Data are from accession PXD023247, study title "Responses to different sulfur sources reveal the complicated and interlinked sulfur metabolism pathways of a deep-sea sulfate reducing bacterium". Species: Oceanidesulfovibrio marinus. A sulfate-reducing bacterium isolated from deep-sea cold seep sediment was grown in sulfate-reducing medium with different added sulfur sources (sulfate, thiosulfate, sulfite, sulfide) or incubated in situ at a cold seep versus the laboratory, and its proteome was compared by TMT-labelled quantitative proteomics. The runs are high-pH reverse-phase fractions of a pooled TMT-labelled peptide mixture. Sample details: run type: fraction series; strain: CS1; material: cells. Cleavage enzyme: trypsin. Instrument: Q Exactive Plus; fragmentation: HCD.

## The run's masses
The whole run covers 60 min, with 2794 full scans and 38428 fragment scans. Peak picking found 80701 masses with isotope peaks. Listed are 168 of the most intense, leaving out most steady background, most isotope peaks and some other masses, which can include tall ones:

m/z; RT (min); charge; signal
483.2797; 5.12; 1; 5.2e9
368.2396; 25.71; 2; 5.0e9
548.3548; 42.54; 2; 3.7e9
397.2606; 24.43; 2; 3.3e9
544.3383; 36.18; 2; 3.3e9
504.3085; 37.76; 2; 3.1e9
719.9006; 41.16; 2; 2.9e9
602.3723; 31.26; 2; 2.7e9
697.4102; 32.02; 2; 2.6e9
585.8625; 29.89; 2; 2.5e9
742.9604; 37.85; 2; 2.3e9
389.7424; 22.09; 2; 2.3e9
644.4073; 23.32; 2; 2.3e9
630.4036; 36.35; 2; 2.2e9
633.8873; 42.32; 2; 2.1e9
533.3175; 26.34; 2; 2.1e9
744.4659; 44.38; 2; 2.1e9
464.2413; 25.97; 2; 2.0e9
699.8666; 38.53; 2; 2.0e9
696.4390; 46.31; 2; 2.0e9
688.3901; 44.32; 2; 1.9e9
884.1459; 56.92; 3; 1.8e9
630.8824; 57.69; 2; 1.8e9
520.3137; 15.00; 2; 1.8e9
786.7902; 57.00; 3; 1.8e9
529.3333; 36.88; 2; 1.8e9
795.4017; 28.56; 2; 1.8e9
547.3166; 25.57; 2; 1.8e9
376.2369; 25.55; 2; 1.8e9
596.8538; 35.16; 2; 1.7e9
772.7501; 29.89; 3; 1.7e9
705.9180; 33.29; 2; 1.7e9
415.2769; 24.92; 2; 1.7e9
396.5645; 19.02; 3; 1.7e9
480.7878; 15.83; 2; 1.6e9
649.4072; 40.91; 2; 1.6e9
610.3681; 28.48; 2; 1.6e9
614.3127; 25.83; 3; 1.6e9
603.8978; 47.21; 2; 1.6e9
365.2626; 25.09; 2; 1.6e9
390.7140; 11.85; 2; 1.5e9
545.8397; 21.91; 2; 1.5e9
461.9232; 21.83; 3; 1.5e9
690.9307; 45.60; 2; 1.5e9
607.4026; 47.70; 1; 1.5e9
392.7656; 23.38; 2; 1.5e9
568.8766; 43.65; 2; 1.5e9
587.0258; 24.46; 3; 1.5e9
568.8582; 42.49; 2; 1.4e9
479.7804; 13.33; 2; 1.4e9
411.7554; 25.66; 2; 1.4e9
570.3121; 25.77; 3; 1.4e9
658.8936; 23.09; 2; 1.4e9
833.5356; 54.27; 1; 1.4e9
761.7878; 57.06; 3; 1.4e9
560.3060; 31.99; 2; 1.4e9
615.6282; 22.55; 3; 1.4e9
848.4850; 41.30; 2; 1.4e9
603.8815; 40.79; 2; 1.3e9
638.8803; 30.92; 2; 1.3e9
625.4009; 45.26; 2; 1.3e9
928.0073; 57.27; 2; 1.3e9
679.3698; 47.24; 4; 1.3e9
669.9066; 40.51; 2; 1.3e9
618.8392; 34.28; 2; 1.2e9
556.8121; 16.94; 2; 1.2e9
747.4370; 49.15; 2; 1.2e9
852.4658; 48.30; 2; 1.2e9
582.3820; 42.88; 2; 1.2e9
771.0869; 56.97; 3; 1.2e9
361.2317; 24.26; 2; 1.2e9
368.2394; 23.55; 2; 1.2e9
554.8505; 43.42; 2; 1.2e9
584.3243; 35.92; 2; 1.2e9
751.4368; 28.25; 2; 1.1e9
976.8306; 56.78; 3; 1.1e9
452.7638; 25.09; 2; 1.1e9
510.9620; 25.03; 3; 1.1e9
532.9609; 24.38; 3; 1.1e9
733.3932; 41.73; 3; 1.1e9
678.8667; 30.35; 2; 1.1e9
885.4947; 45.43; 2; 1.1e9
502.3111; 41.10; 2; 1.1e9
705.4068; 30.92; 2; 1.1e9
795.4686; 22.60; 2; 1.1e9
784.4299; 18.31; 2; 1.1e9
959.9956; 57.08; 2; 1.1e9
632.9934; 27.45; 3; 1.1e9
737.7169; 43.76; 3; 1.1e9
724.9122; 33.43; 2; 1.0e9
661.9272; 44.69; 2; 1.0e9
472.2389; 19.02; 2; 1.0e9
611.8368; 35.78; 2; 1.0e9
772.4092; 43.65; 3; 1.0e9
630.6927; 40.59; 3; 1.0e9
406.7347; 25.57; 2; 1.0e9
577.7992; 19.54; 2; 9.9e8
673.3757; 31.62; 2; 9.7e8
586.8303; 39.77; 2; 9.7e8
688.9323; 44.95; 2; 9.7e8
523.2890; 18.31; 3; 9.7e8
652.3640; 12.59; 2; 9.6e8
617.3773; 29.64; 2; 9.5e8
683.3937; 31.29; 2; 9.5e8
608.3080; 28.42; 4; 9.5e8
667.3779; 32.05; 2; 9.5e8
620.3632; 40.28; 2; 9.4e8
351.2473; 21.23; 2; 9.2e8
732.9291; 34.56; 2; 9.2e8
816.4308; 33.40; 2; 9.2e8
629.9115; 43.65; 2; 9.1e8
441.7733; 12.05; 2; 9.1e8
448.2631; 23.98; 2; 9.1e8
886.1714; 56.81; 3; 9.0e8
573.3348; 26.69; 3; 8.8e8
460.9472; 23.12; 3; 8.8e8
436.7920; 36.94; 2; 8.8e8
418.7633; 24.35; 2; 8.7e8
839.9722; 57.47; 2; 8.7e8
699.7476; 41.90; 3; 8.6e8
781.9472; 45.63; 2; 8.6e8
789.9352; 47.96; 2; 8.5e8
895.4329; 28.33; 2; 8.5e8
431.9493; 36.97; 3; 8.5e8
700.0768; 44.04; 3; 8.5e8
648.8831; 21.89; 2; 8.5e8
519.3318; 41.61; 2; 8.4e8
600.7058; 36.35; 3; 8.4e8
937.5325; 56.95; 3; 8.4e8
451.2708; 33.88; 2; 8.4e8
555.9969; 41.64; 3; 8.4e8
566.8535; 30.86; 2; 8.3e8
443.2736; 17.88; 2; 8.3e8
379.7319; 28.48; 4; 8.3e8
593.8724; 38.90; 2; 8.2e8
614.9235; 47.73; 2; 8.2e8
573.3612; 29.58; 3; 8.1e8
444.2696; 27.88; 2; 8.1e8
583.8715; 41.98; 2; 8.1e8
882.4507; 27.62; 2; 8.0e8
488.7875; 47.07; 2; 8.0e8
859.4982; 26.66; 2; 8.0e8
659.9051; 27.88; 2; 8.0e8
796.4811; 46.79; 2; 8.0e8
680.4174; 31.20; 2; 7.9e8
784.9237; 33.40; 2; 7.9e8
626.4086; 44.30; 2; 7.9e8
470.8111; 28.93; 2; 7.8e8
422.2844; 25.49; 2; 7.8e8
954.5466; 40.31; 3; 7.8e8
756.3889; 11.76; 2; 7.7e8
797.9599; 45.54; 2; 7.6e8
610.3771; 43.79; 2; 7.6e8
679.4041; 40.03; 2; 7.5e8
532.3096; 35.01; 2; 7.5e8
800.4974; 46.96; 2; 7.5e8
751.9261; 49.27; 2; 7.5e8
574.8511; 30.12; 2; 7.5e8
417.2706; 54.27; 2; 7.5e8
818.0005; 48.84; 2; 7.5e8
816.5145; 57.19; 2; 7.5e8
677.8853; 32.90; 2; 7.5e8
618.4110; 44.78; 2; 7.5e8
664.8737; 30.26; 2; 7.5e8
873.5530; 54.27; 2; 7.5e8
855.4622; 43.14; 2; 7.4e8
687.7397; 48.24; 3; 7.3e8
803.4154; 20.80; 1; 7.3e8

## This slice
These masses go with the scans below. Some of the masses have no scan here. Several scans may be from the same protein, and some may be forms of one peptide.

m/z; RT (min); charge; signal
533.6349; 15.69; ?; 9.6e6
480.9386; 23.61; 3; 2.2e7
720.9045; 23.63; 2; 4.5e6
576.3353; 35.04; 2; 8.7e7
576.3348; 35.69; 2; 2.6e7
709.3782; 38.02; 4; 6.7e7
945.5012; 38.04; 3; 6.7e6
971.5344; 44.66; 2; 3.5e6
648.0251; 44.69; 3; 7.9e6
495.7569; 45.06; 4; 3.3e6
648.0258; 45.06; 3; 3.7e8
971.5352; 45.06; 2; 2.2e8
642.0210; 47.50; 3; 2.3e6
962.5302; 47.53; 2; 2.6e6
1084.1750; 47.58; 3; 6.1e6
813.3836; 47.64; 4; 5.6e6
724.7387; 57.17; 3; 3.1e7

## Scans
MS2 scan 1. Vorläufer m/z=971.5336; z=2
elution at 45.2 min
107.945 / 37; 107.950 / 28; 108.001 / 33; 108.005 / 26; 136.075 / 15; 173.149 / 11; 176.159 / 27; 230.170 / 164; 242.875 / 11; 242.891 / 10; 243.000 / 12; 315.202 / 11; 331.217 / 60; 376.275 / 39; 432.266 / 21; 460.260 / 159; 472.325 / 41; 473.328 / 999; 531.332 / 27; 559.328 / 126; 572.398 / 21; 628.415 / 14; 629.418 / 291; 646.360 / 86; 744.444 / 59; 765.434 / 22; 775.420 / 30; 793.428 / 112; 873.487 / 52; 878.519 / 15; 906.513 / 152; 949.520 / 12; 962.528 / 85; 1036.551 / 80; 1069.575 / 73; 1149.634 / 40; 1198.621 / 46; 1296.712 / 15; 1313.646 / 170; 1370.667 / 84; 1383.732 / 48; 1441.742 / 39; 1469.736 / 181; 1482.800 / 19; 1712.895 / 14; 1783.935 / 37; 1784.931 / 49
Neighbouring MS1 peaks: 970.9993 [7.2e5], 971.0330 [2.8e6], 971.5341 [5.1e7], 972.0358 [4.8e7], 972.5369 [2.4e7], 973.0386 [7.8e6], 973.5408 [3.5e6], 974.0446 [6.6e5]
Candidate sequences:
* [+229.1629]-TEVSFLYEDGVPK[+229.1629] (99%)
Fragment matches:
  376.275 y1
  473.328 y2
  572.398 y3
  629.418 y4
  744.444 y5
  873.487 y6
  1036.551 y7
  1149.634 y8
  1296.712 y9
  1383.732 y10
  1482.800 y11
  331.217 b1
  460.260 b2
  559.328 b3
  646.360 b4
  793.428 b5
  906.513 b6
  1069.575 b7
  1198.621 b8
  1313.646 b9
  1370.667 b10
  1469.736 b11
  775.420 b5-H2O
  432.266 a2
  531.332 a3
  765.434 a5
  878.519 a6
  1441.742 a11
  962.528 precursor-H2O 2+
  136.075 Y immonium
  230.170 tag ion

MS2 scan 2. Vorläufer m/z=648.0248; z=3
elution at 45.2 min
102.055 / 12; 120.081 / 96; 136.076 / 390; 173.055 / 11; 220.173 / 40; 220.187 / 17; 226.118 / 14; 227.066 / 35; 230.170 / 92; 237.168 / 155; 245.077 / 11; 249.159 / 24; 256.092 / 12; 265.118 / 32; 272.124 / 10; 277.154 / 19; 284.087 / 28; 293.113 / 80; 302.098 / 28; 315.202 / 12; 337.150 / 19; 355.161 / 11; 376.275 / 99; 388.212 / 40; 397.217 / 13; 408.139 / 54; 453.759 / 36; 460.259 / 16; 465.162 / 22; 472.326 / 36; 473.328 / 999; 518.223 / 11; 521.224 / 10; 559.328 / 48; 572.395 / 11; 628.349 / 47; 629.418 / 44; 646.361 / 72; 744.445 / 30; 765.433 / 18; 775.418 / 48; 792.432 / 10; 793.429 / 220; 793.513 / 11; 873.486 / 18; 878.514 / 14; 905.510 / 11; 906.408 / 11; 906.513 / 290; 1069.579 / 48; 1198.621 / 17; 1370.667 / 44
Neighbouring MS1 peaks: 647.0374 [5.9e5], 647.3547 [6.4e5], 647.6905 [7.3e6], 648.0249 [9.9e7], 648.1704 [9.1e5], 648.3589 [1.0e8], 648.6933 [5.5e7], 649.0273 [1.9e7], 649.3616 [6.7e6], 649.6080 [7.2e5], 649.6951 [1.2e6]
The same neutral mass as scan 1, at another charge and at about the same time. Recurring here: that scan's b8, b10, y1, y2, y3, y4, y5 and y6.
Candidate sequences:
* [+229.1629]-TEVSFLYEDGVPK[+229.1629] (99%)
Fragment matches:
  376.275 y1
  473.328 y2
  237.168 y2 2+
  572.395 y3
  629.418 y4
  744.445 y5
  873.486 y6
  460.259 b2
  559.328 b3
  646.361 b4
  793.429 b5
  906.513 b6
  1069.579 b7
  1198.621 b8
  1370.667 b10
  628.349 b4-H2O
  775.418 b5-H2O
  765.433 a5
  878.514 a6
  173.055 internal DG
  227.066 internal ED-H2O
  245.077 internal ED
  249.159 internal LY-CO
  265.118 internal YE-CO
  272.124 internal DGV
  277.154 internal LY
  284.087 internal EDG-H2O
  293.113 internal YE
  302.098 internal EDG
  408.139 internal YED
  465.162 internal YEDG
  521.224 internal LYED
  102.055 E immonium
  120.081 F immonium
  136.076 Y immonium
  230.170 tag ion

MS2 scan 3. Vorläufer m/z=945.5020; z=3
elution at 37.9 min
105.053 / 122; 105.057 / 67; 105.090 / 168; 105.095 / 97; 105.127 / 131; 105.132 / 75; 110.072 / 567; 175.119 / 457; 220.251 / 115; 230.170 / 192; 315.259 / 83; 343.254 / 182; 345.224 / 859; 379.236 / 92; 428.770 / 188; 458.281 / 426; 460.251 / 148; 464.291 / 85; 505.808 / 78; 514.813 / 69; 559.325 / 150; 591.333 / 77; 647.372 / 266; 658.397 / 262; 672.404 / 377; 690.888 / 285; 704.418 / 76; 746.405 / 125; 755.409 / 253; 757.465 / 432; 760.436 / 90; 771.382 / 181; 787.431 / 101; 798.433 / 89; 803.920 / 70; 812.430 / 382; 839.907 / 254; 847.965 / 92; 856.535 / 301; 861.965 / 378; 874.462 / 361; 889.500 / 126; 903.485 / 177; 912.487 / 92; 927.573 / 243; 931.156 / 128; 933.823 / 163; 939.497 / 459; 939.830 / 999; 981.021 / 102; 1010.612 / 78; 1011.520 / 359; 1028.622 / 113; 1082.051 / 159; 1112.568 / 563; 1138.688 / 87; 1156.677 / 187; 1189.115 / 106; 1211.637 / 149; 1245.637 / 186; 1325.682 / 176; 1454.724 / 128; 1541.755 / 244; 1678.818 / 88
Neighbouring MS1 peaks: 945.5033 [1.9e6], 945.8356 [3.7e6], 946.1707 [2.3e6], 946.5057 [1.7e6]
Candidate sequences:
* [+229.1629]-IDTVVVATQHSENVTHSDLVDAVR (99%)
Fragment matches:
  175.119 y1
  345.224 y3
  460.251 y4
  672.404 y6
  787.431 y7
  874.462 y8
  1011.520 y9
  1112.568 y10
  1211.637 y11
  1325.682 y12
  1454.724 y13
  1541.755 y14
  771.382 y14 2+
  1678.818 y15
  839.907 y15 2+
  1189.115 y22 2+
  343.254 b1
  458.281 b2
  559.325 b3
  658.397 b4
  757.465 b5
  856.535 b6
  927.573 b7
  1028.622 b8
  1156.677 b9
  647.372 b10 2+
  690.888 b11 2+
  755.409 b12 2+
  812.430 b13 2+
  861.965 b14 2+
  912.487 b15 2+
  981.021 b16 2+
  1082.051 b18 2+
  1245.637 b21 2+
  1010.612 b8-H2O
  746.405 b12-H2O 2+
  803.920 b13-NH3 2+
  903.485 b15-H2O 2+
  315.259 a1
  939.497 precursor-H2O 3+
  939.830 precursor-NH3 3+
  110.072 H immonium
  230.170 tag ion

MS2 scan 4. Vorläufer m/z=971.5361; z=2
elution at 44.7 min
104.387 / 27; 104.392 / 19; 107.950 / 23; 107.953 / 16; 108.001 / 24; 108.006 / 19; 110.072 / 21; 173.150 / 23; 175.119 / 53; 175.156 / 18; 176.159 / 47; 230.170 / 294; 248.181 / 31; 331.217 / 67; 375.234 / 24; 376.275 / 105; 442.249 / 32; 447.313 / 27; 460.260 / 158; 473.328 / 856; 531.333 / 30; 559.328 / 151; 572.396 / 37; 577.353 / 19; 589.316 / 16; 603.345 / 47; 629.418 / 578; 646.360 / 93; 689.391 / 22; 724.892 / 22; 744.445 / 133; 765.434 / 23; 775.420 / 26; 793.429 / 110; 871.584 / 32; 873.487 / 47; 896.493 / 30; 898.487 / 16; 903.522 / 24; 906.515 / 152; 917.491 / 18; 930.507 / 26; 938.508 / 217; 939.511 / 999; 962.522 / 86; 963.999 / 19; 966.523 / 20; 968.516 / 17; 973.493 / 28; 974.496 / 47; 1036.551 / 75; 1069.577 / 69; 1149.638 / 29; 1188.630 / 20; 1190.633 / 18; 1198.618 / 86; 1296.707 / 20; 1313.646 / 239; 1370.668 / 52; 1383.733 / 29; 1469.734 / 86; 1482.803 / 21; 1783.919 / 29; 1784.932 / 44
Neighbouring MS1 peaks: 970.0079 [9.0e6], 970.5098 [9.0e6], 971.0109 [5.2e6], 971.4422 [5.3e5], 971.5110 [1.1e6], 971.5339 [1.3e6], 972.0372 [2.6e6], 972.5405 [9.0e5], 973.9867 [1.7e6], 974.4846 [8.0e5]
The same precursor as scan 1. Shared peaks include that scan's y4, y5, y6, y7, y8, y9, y10 and y11.
Candidate sequences:
* [+229.1629]-TEVSFLYEDGVPK[+229.1629] (99%)
Fragment matches:
  376.275 y1
  473.328 y2
  572.396 y3
  629.418 y4
  744.445 y5
  873.487 y6
  1036.551 y7
  1149.638 y8
  1296.707 y9
  1383.733 y10
  1482.803 y11
  331.217 b1
  460.260 b2
  559.328 b3
  646.360 b4
  793.429 b5
  906.515 b6
  1069.577 b7
  1198.618 b8
  1313.646 b9
  1370.668 b10
  1469.734 b11
  442.249 b2-H2O
  775.420 b5-H2O
  531.333 a3
  765.434 a5
  962.522 precursor-H2O 2+
  230.170 tag ion
Apparently also in the isolation window: [+229.1629]-M[+15.9949]EFVTLPGTDVELSR, charge 2, m/z 970.01; its peaks: y1 175.119, y3 375.234, y5 603.345, b6 966.523, y9 973.493

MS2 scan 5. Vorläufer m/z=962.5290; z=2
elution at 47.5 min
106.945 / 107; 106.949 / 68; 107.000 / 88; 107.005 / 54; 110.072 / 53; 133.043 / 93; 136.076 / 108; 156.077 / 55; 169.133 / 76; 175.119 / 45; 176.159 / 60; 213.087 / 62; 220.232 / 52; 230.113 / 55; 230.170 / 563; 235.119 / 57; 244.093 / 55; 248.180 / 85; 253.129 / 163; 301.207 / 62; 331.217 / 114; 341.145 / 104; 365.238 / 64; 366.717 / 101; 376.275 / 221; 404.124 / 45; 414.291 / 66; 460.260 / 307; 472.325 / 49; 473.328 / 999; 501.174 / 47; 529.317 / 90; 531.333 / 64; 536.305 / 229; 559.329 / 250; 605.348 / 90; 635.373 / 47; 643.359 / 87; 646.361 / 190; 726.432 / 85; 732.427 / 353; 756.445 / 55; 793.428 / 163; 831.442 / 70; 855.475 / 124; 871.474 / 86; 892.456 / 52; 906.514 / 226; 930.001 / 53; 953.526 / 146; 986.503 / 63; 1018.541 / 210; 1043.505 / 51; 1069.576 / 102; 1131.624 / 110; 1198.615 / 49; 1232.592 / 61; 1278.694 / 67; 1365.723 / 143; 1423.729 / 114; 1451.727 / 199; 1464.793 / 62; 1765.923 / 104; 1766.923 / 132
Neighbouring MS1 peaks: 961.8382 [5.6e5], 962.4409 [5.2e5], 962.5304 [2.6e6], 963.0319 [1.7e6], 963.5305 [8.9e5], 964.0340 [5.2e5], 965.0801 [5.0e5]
Against scan 2, this peptide measures about 18.01 Da lighter. Recurring here: scan 2's b3, b4, b5, b6, b7, b8, y1 and y2. Shifted by that mass: that scan's y5 to 726.432, y6 to 855.475.
Candidate sequences:
* [+229.1629]-TEVSFLYED[-18.0106]GVPK[+229.1629] (85%)
* something else (15%)
Fragment matches:
  376.275 y1
  473.328 y2
  726.432 y5
  855.475 y6
  1018.541 y7
  1131.624 y8
  1278.694 y9
  1365.723 y10
  1464.793 y11
  331.217 b1
  460.260 b2
  559.329 b3
  646.361 b4
  793.428 b5
  906.514 b6
  1069.576 b7
  1198.615 b8
  1451.727 b11
  531.333 a3
  1423.729 a11
  953.526 precursor-H2O 2+
  136.076 Y immonium
  230.170 tag ion

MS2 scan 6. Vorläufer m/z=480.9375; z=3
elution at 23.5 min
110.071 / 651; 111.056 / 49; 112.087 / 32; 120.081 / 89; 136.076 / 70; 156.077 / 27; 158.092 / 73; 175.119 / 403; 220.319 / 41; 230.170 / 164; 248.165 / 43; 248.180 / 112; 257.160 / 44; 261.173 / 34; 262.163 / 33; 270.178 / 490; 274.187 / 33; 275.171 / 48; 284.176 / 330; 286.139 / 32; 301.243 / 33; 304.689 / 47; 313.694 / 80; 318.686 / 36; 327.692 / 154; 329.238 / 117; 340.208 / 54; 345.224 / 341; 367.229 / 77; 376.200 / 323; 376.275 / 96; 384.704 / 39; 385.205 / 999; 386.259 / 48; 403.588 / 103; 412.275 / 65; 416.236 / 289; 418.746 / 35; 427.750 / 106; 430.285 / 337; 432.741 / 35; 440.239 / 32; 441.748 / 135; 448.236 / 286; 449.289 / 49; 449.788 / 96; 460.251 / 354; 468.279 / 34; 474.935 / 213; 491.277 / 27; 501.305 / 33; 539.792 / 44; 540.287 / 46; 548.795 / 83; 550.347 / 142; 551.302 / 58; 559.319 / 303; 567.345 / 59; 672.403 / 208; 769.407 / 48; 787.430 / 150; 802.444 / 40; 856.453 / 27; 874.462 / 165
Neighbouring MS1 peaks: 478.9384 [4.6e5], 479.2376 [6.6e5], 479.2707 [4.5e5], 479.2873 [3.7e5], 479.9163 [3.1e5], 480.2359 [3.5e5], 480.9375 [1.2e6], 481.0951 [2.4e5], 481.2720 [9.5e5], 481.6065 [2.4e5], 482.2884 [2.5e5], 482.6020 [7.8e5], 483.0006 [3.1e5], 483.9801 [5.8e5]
Compared with scan 3, this peptide measures about 1393.69 Da lighter. Shared peaks include that scan's y1, y3, y4, y6, y7 and y8. Moved by the same mass, divided by the ion's charge: that scan's b16 2+ to 284.176 (b3 2+ here), b18 2+ to 385.205 (b5 2+ here), b21 2+ to 548.795 (b8 2+ here).
Candidate sequences:
* [+229.1629]-VTHSDLVDAVR (99%)
Fragment matches:
  175.119 y1
  274.187 y2
  345.224 y3
  460.251 y4
  559.319 y5
  672.403 y6
  787.430 y7
  874.462 y8
  329.238 b1
  430.285 b2
  567.345 b3
  284.176 b3 2+
  327.692 b4 2+
  769.407 b5
  385.205 b5 2+
  441.748 b6 2+
  491.277 b7 2+
  548.795 b8 2+
  158.092 y1-NH3
  257.160 y2-NH3
  856.453 y8-H2O
  412.275 b2-H2O
  275.171 b3-H2O 2+
  318.686 b4-H2O 2+
  376.200 b5-H2O 2+
  432.741 b6-H2O 2+
  539.792 b8-H2O 2+
  301.243 a1
  474.935 precursor-H2O 3+
  286.139 internal VDA
  110.071 H immonium
  112.087 R-NH3 immonium
  230.170 tag ion

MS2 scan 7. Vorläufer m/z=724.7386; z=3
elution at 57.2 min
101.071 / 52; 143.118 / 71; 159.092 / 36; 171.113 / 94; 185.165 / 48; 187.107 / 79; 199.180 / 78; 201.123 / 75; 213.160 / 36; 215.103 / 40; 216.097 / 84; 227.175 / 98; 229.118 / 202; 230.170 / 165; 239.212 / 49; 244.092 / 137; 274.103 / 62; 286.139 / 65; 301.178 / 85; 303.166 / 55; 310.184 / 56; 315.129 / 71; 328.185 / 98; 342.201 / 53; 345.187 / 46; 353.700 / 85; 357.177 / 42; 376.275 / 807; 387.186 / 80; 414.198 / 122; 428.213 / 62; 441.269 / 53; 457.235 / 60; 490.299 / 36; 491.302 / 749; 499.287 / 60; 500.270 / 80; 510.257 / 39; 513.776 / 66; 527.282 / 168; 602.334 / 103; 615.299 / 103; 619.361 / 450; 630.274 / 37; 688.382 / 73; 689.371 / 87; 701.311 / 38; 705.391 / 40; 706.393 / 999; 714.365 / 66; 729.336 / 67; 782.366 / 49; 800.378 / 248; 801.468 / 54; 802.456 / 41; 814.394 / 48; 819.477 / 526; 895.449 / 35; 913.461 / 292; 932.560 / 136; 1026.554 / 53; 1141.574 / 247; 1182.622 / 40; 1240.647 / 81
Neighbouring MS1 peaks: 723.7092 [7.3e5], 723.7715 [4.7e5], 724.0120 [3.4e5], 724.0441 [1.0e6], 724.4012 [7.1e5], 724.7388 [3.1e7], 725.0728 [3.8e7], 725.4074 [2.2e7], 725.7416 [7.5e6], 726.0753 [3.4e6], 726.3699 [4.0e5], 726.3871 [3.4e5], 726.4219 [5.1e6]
Candidate sequences:
* VADQISDAILDVILSQDK[+229.1629] (99%)
Fragment matches:
  376.275 y1
  491.302 y2
  619.361 y3
  310.184 y3 2+
  706.393 y4
  353.700 y4 2+
  819.477 y5
  932.560 y6
  171.113 b2
  286.139 b3
  414.198 b4
  527.282 b5
  729.336 b7
  800.378 b8
  913.461 b9
  1026.554 b10
  1141.574 b11
  1240.647 b12
  602.334 y3-NH3
  301.178 y3-H2O 2+
  688.382 y4-H2O
  689.371 y4-NH3
  345.187 y4-NH3 2+
  801.468 y5-H2O
  802.456 y5-NH3
  510.257 b5-NH3
  782.366 b8-H2O
  895.449 b9-H2O
  143.118 a2
  499.287 a5
  185.165 internal VI-CO
  187.107 internal DV-CO
  199.180 internal IL-CO
  201.123 internal IS
  213.160 internal VI
  215.103 internal DV
  216.097 internal SQ
  227.175 internal IL
  229.118 internal LD
  244.092 internal DQ
  274.103 internal SDA
  315.129 internal ADQ
  328.185 internal LDV
  342.201 internal ILD
  357.177 internal DQI
  387.186 internal ISDA
  428.213 internal ADQI
  441.269 internal ILDV
  101.071 Q immonium
  230.170 tag ion

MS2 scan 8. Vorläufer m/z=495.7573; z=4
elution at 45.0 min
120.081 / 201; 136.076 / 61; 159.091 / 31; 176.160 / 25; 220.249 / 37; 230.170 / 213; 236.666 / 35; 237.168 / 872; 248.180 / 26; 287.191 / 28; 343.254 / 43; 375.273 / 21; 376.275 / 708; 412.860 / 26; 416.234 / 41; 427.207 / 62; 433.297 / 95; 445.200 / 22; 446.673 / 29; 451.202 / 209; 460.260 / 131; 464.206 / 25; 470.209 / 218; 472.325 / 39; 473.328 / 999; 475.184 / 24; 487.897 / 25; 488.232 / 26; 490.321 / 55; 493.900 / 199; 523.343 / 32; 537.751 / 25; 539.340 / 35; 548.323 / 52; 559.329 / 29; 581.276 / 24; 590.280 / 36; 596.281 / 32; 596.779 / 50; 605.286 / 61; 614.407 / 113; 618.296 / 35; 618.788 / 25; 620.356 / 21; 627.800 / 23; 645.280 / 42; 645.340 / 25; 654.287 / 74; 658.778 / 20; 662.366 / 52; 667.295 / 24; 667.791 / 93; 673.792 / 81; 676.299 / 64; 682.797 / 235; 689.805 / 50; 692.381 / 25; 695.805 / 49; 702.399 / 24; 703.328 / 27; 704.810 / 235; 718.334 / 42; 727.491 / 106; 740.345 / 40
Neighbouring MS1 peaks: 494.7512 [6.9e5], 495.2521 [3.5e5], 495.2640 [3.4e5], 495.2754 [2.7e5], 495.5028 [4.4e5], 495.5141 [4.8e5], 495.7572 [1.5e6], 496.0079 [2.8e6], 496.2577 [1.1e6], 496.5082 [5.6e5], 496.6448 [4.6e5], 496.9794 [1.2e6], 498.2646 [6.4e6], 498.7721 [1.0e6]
Candidate sequences:
* [+229.1629]-TEVSFLYEDGVPK[+229.1629] and a calcium ion in place of two protons (+37.947 Da), position not fixed by the fragments (40%)
* something else (60%)
Fragment matches:
  376.275 y1
  473.328 y2
  237.168 y2 2+
  537.751 y7 2+
  460.260 b2
  559.329 b3
  120.081 F immonium
  136.076 Y immonium
  230.170 tag ion

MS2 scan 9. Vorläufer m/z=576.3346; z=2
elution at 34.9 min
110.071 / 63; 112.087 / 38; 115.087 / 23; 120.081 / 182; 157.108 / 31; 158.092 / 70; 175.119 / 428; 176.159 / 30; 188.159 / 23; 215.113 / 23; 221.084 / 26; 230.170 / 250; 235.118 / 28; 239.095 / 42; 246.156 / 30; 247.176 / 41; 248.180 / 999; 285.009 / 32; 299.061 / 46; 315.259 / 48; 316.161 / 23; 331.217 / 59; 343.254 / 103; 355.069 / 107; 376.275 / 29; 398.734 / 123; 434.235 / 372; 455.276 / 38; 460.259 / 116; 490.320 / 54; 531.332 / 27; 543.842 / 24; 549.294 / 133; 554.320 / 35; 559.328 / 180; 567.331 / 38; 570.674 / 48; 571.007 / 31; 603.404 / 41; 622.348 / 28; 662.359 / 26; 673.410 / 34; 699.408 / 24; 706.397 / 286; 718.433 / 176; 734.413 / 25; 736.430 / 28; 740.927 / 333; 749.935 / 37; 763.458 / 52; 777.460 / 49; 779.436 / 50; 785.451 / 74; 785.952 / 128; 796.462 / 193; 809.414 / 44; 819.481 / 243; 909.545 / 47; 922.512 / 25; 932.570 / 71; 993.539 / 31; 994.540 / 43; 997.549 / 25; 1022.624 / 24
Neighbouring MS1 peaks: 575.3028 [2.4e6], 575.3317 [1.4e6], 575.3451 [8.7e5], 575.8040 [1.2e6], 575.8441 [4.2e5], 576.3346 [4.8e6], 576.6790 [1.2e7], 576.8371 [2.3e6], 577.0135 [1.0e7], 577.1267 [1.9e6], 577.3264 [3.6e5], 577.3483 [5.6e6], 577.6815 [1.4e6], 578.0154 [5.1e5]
Candidate sequences:
* [+229.1629]-IFIN[+0.9840]TTGR (99%)
Fragment matches:
  175.119 y1
  434.235 y4
  809.414 y7
  343.254 b1
  490.320 b2
  603.404 b3
  718.433 b4
  819.481 b5
  157.108 y1-H2O
  158.092 y1-NH3
  215.113 y2-NH3
  316.161 y3-NH3
  315.259 a1
  567.331 precursor-H2O 2+
  112.087 R-NH3 immonium
  120.081 F immonium
  230.170 tag ion

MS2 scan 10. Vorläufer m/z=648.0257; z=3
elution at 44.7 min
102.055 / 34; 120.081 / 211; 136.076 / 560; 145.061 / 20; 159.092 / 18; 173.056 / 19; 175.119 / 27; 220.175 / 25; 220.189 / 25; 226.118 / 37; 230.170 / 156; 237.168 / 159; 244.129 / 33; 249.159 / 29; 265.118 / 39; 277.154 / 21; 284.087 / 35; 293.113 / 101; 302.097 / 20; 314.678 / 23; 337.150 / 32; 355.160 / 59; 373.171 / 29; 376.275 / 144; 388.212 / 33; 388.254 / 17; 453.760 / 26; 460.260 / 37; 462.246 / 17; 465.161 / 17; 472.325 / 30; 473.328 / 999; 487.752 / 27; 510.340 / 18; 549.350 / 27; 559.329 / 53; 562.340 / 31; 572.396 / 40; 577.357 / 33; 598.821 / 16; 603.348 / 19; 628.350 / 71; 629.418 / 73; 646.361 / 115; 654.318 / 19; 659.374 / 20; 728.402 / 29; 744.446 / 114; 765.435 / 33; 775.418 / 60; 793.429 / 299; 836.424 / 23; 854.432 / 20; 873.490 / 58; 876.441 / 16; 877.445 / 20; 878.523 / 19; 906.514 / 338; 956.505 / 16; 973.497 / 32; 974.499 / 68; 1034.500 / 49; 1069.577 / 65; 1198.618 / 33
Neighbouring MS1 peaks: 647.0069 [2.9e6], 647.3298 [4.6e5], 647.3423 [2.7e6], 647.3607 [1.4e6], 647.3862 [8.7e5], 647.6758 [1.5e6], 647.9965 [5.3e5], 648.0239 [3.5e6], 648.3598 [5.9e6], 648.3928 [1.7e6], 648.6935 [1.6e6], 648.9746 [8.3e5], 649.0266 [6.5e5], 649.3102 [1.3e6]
Same neutral mass as scan 4, in a different charge state and at about the same time. Shared peaks include scan 4's b7, b8, y1, y2, y3, y4, y5 and y6.
Candidate sequences:
* [+229.1629]-TEVSFLYEDGVPK[+229.1629] (99%)
Fragment matches:
  376.275 y1
  473.328 y2
  237.168 y2 2+
  572.396 y3
  629.418 y4
  744.446 y5
  873.490 y6
  460.260 b2
  559.329 b3
  646.361 b4
  793.429 b5
  906.514 b6
  1069.577 b7
  1198.618 b8
  628.350 b4-H2O
  775.418 b5-H2O
  765.435 a5
  878.523 a6
  145.061 internal DG-CO
  173.056 internal DG
  249.159 internal LY-CO
  265.118 internal YE-CO
  277.154 internal LY
  284.087 internal EDG-H2O
  293.113 internal YE
  302.097 internal EDG
  465.161 internal YEDG
  102.055 E immonium
  120.081 F immonium
  136.076 Y immonium
  230.170 tag ion

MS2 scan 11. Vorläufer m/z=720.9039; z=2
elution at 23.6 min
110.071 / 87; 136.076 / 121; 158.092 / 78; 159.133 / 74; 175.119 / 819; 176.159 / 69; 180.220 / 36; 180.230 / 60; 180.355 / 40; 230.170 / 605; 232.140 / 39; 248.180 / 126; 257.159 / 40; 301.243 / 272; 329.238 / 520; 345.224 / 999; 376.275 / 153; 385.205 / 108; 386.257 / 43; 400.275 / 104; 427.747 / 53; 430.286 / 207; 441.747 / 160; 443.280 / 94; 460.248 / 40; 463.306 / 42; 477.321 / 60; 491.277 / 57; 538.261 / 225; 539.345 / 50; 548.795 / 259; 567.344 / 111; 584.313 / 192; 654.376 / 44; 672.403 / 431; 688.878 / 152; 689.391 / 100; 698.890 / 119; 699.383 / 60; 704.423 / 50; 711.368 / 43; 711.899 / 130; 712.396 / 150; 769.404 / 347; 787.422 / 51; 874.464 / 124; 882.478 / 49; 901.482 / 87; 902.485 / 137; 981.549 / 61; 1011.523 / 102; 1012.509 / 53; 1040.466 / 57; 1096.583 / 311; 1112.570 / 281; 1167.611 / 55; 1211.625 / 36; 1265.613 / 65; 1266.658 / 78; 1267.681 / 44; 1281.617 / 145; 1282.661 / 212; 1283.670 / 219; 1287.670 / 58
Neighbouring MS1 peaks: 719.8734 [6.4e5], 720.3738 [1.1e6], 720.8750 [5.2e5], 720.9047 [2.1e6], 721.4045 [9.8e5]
Same neutral mass as scan 6, at another charge and at about the same time. The peaks in common include scan 6's b7 2+, b8 2+, y1, y3, y4, y6, y7 and y8.
Candidate sequences:
* [+229.1629]-VTHSDLVDAVR (99%)
Fragment matches:
  175.119 y1
  345.224 y3
  460.248 y4
  672.403 y6
  787.422 y7
  874.464 y8
  1011.523 y9
  1112.570 y10
  329.238 b1
  430.286 b2
  567.344 b3
  654.376 b4
  769.404 b5
  385.205 b5 2+
  882.478 b6
  441.747 b6 2+
  981.549 b7
  491.277 b7 2+
  1096.583 b8
  548.795 b8 2+
  1167.611 b9
  584.313 b9 2+
  158.092 y1-NH3
  257.159 y2-NH3
  301.243 a1
  539.345 a3
  711.899 precursor-H2O 2+
  712.396 precursor-NH3 2+
  110.071 H immonium
  230.170 tag ion

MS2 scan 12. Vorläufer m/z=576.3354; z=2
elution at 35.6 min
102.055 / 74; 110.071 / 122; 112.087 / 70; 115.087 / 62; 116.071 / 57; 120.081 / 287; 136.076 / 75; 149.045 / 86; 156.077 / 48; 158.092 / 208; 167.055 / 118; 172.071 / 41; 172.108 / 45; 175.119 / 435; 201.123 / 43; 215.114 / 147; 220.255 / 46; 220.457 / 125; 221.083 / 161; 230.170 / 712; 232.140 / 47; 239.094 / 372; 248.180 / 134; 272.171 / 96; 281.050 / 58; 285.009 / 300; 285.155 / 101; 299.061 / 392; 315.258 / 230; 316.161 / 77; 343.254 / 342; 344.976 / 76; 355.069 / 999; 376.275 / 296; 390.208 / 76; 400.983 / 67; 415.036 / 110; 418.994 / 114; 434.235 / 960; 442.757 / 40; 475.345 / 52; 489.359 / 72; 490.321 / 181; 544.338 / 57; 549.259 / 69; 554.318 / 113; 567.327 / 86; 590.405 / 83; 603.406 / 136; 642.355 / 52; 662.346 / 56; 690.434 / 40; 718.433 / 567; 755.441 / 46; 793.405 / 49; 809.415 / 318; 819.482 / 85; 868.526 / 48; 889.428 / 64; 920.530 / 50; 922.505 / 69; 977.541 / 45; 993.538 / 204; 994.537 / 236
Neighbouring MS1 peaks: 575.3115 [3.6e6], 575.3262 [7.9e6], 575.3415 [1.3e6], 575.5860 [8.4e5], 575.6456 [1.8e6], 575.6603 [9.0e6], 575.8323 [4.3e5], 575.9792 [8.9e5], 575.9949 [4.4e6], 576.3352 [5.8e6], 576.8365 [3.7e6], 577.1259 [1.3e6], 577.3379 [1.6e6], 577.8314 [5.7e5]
The same precursor as scan 9. The peaks in common include that scan's b1, b2, b3, b4, b5, y1, y4 and y7.
Candidate sequences:
* [+229.1629]-IFIN[+0.9840]TTGR (99%)
Fragment matches:
  175.119 y1
  232.140 y2
  434.235 y4
  549.259 y5
  662.346 y6
  809.415 y7
  343.254 b1
  490.321 b2
  603.406 b3
  718.433 b4
  819.482 b5
  920.530 b6
  977.541 b7
  158.092 y1-NH3
  215.114 y2-NH3
  316.161 y3-NH3
  315.258 a1
  690.434 a4
  567.327 precursor-H2O 2+
  112.087 R-NH3 immonium
  120.081 F immonium
  230.170 tag ion

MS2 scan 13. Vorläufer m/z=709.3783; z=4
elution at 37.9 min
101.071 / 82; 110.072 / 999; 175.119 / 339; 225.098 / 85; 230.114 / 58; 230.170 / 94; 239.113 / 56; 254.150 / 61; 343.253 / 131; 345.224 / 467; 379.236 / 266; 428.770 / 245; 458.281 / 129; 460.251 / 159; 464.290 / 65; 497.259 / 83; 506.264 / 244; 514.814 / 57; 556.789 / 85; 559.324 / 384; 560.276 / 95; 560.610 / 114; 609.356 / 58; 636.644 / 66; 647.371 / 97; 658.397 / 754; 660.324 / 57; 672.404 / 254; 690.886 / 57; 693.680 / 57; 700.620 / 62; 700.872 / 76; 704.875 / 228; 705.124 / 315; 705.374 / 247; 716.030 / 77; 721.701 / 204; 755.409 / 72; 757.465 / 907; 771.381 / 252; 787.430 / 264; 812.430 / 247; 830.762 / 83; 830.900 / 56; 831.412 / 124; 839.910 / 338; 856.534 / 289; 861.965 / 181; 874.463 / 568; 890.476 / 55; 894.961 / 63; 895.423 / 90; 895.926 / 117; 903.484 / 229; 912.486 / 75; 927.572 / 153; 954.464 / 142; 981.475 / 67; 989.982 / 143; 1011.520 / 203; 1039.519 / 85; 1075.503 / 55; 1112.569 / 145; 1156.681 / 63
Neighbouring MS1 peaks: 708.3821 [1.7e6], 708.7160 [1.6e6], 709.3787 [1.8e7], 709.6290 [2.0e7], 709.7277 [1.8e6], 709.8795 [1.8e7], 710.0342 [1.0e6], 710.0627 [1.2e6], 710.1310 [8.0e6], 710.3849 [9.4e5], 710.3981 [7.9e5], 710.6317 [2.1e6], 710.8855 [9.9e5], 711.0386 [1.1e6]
The same neutral mass as scan 3, in a different charge state and at about the same time. Shared peaks include scan 3's y4, y6, y7, y8, y9, y10, y14 2+ and y15 2+.
Candidate sequences:
* [+229.1629]-IDTVVVATQHSENVTHSDLVDAVR (99%)
Fragment matches:
  175.119 y1
  345.224 y3
  460.251 y4
  672.404 y6
  787.430 y7
  874.463 y8
  1011.520 y9
  506.264 y9 2+
  1112.569 y10
  556.789 y10 2+
  771.381 y14 2+
  839.910 y15 2+
  560.276 y15 3+
  954.464 y17 2+
  636.644 y17 3+
  989.982 y18 2+
  660.324 y18 3+
  1039.519 y19 2+
  831.412 y23 3+
  343.253 b1
  458.281 b2
  559.324 b3
  658.397 b4
  757.465 b5
  856.534 b6
  927.572 b7
  1156.681 b9
  647.371 b10 2+
  690.886 b11 2+
  755.409 b12 2+
  812.430 b13 2+
  861.965 b14 2+
  912.486 b15 2+
  721.701 b18 3+
  830.762 b21 3+
  497.259 y9-H2O 2+
  830.900 y15-H2O 2+
  895.423 y16-NH3 2+
  981.475 y18-NH3 2+
  903.484 b15-H2O 2+
  704.875 precursor-H2O 4+
  705.124 precursor-NH3 4+
  225.098 internal HS
  230.114 internal TQ
  239.113 internal TH
  101.071 Q immonium
  110.072 H immonium
  230.170 tag ion
  560.610 y15 3+ isotope
  705.374 precursor-NH3 4+ isotope
  895.926 y16-NH3 2+ isotope

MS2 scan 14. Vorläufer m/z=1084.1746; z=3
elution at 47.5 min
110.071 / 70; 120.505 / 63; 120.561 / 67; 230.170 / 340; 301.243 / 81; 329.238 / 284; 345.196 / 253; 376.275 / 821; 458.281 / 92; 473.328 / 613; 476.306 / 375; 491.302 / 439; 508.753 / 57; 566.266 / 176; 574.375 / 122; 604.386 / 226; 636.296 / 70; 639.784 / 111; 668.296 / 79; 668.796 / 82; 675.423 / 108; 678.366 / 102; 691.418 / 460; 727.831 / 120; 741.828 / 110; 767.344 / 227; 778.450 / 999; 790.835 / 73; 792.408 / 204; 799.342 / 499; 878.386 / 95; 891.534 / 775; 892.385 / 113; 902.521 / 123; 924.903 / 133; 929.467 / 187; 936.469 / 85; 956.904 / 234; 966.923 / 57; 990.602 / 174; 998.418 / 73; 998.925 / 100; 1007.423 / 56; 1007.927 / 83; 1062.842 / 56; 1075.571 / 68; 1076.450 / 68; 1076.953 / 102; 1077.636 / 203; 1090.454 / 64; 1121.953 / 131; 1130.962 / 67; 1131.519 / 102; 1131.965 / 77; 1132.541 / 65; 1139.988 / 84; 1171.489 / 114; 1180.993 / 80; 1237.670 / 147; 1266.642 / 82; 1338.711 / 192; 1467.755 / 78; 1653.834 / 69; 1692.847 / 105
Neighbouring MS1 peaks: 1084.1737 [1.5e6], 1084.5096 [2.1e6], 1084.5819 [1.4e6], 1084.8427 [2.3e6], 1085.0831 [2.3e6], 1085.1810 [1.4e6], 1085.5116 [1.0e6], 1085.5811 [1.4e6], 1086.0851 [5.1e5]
Candidate sequences:
* [+229.1629]-DIGYNHSDM[+15.9949]GFDWETC[+57.0215]SVISSIDK[+229.1629] (99%)
Fragment matches:
  376.275 y1
  491.302 y2
  604.386 y3
  691.418 y4
  778.450 y5
  891.534 y6
  990.602 y7
  1077.636 y8
  1237.670 y9
  1338.711 y10
  1467.755 y11
  1653.834 y12
  345.196 b1
  458.281 b2
  678.366 b4
  792.408 b5
  929.467 b6
  508.753 b7 2+
  1131.519 b8
  566.266 b8 2+
  639.784 b9 2+
  668.296 b10 2+
  741.828 b11 2+
  799.342 b12 2+
  892.385 b13 2+
  956.904 b14 2+
  1007.423 b15 2+
  1130.962 b17 2+
  790.835 b12-NH3 2+
  998.418 b15-H2O 2+
  1121.953 b17-H2O 2+
  1171.489 b18-H2O 2+
  1062.842 precursor-CH4SO 3+
  110.071 H immonium
  230.170 tag ion
  668.796 b10 2+ isotope
  998.925 b15-H2O 2+ isotope
  1007.927 b15 2+ isotope
Apparently also in the isolation window: [+229.1629]-VFPTLDC[+57.0215]ASC[+57.0215]ITTPK[+229.1629], charge 2, m/z 1084.58; its peaks: y2 473.328, b2 476.306, y3 574.375, y4 675.423, b6 902.521, y9 1266.642, y13 1692.847

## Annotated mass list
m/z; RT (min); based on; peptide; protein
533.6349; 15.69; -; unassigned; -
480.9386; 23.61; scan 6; [+229.1629]-VTHSDLVDAVR; metK
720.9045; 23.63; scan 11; [+229.1629]-VTHSDLVDAVR; metK
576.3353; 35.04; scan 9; [+229.1629]-IFIN[+0.9840]TTGR; metK
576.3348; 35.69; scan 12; [+229.1629]-IFIN[+0.9840]TTGR; metK
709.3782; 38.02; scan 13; [+229.1629]-IDTVVVATQHSENVTHSDLVDAVR; metK
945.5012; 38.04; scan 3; [+229.1629]-IDTVVVATQHSENVTHSDLVDAVR; metK
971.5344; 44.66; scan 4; [+229.1629]-TEVSFLYEDGVPK[+229.1629]; metK
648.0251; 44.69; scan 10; [+229.1629]-TEVSFLYEDGVPK[+229.1629]; metK
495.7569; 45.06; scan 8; [+229.1629]-TEVSFLYEDGVPK[+229.1629] plus a calcium ion in place of two protons (+37.947 Da), site not determined (only a guess); metK, if the peptide is right
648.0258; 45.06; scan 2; [+229.1629]-TEVSFLYEDGVPK[+229.1629]; metK
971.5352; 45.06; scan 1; [+229.1629]-TEVSFLYEDGVPK[+229.1629]; metK
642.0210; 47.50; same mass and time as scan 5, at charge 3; [+229.1629]-TEVSFLYED[-18.0106]GVPK[+229.1629]; metK
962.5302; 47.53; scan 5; [+229.1629]-TEVSFLYED[-18.0106]GVPK[+229.1629]; metK
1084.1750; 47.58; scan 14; [+229.1629]-DIGYNHSDM[+15.9949]GFDWETC[+57.0215]SVISSIDK[+229.1629]; metK
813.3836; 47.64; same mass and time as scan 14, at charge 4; [+229.1629]-DIGYNHSDM[+15.9949]GFDWETC[+57.0215]SVISSIDK[+229.1629]; metK
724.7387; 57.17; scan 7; VADQISDAILDVILSQDK[+229.1629]; metK

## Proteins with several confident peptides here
- Scans 1, 2, 3, 4, 5, 6, 7, 9, 10, 11, 12, 13 and 14: 6 peptides of S-adenosylmethionine synthase (metK, A0A6P1ZJX8). These scans cover residues 23-40, 79-102, 171-183, 185-208 and 227-234 of its 389 residues. Scan 8 may belong here too.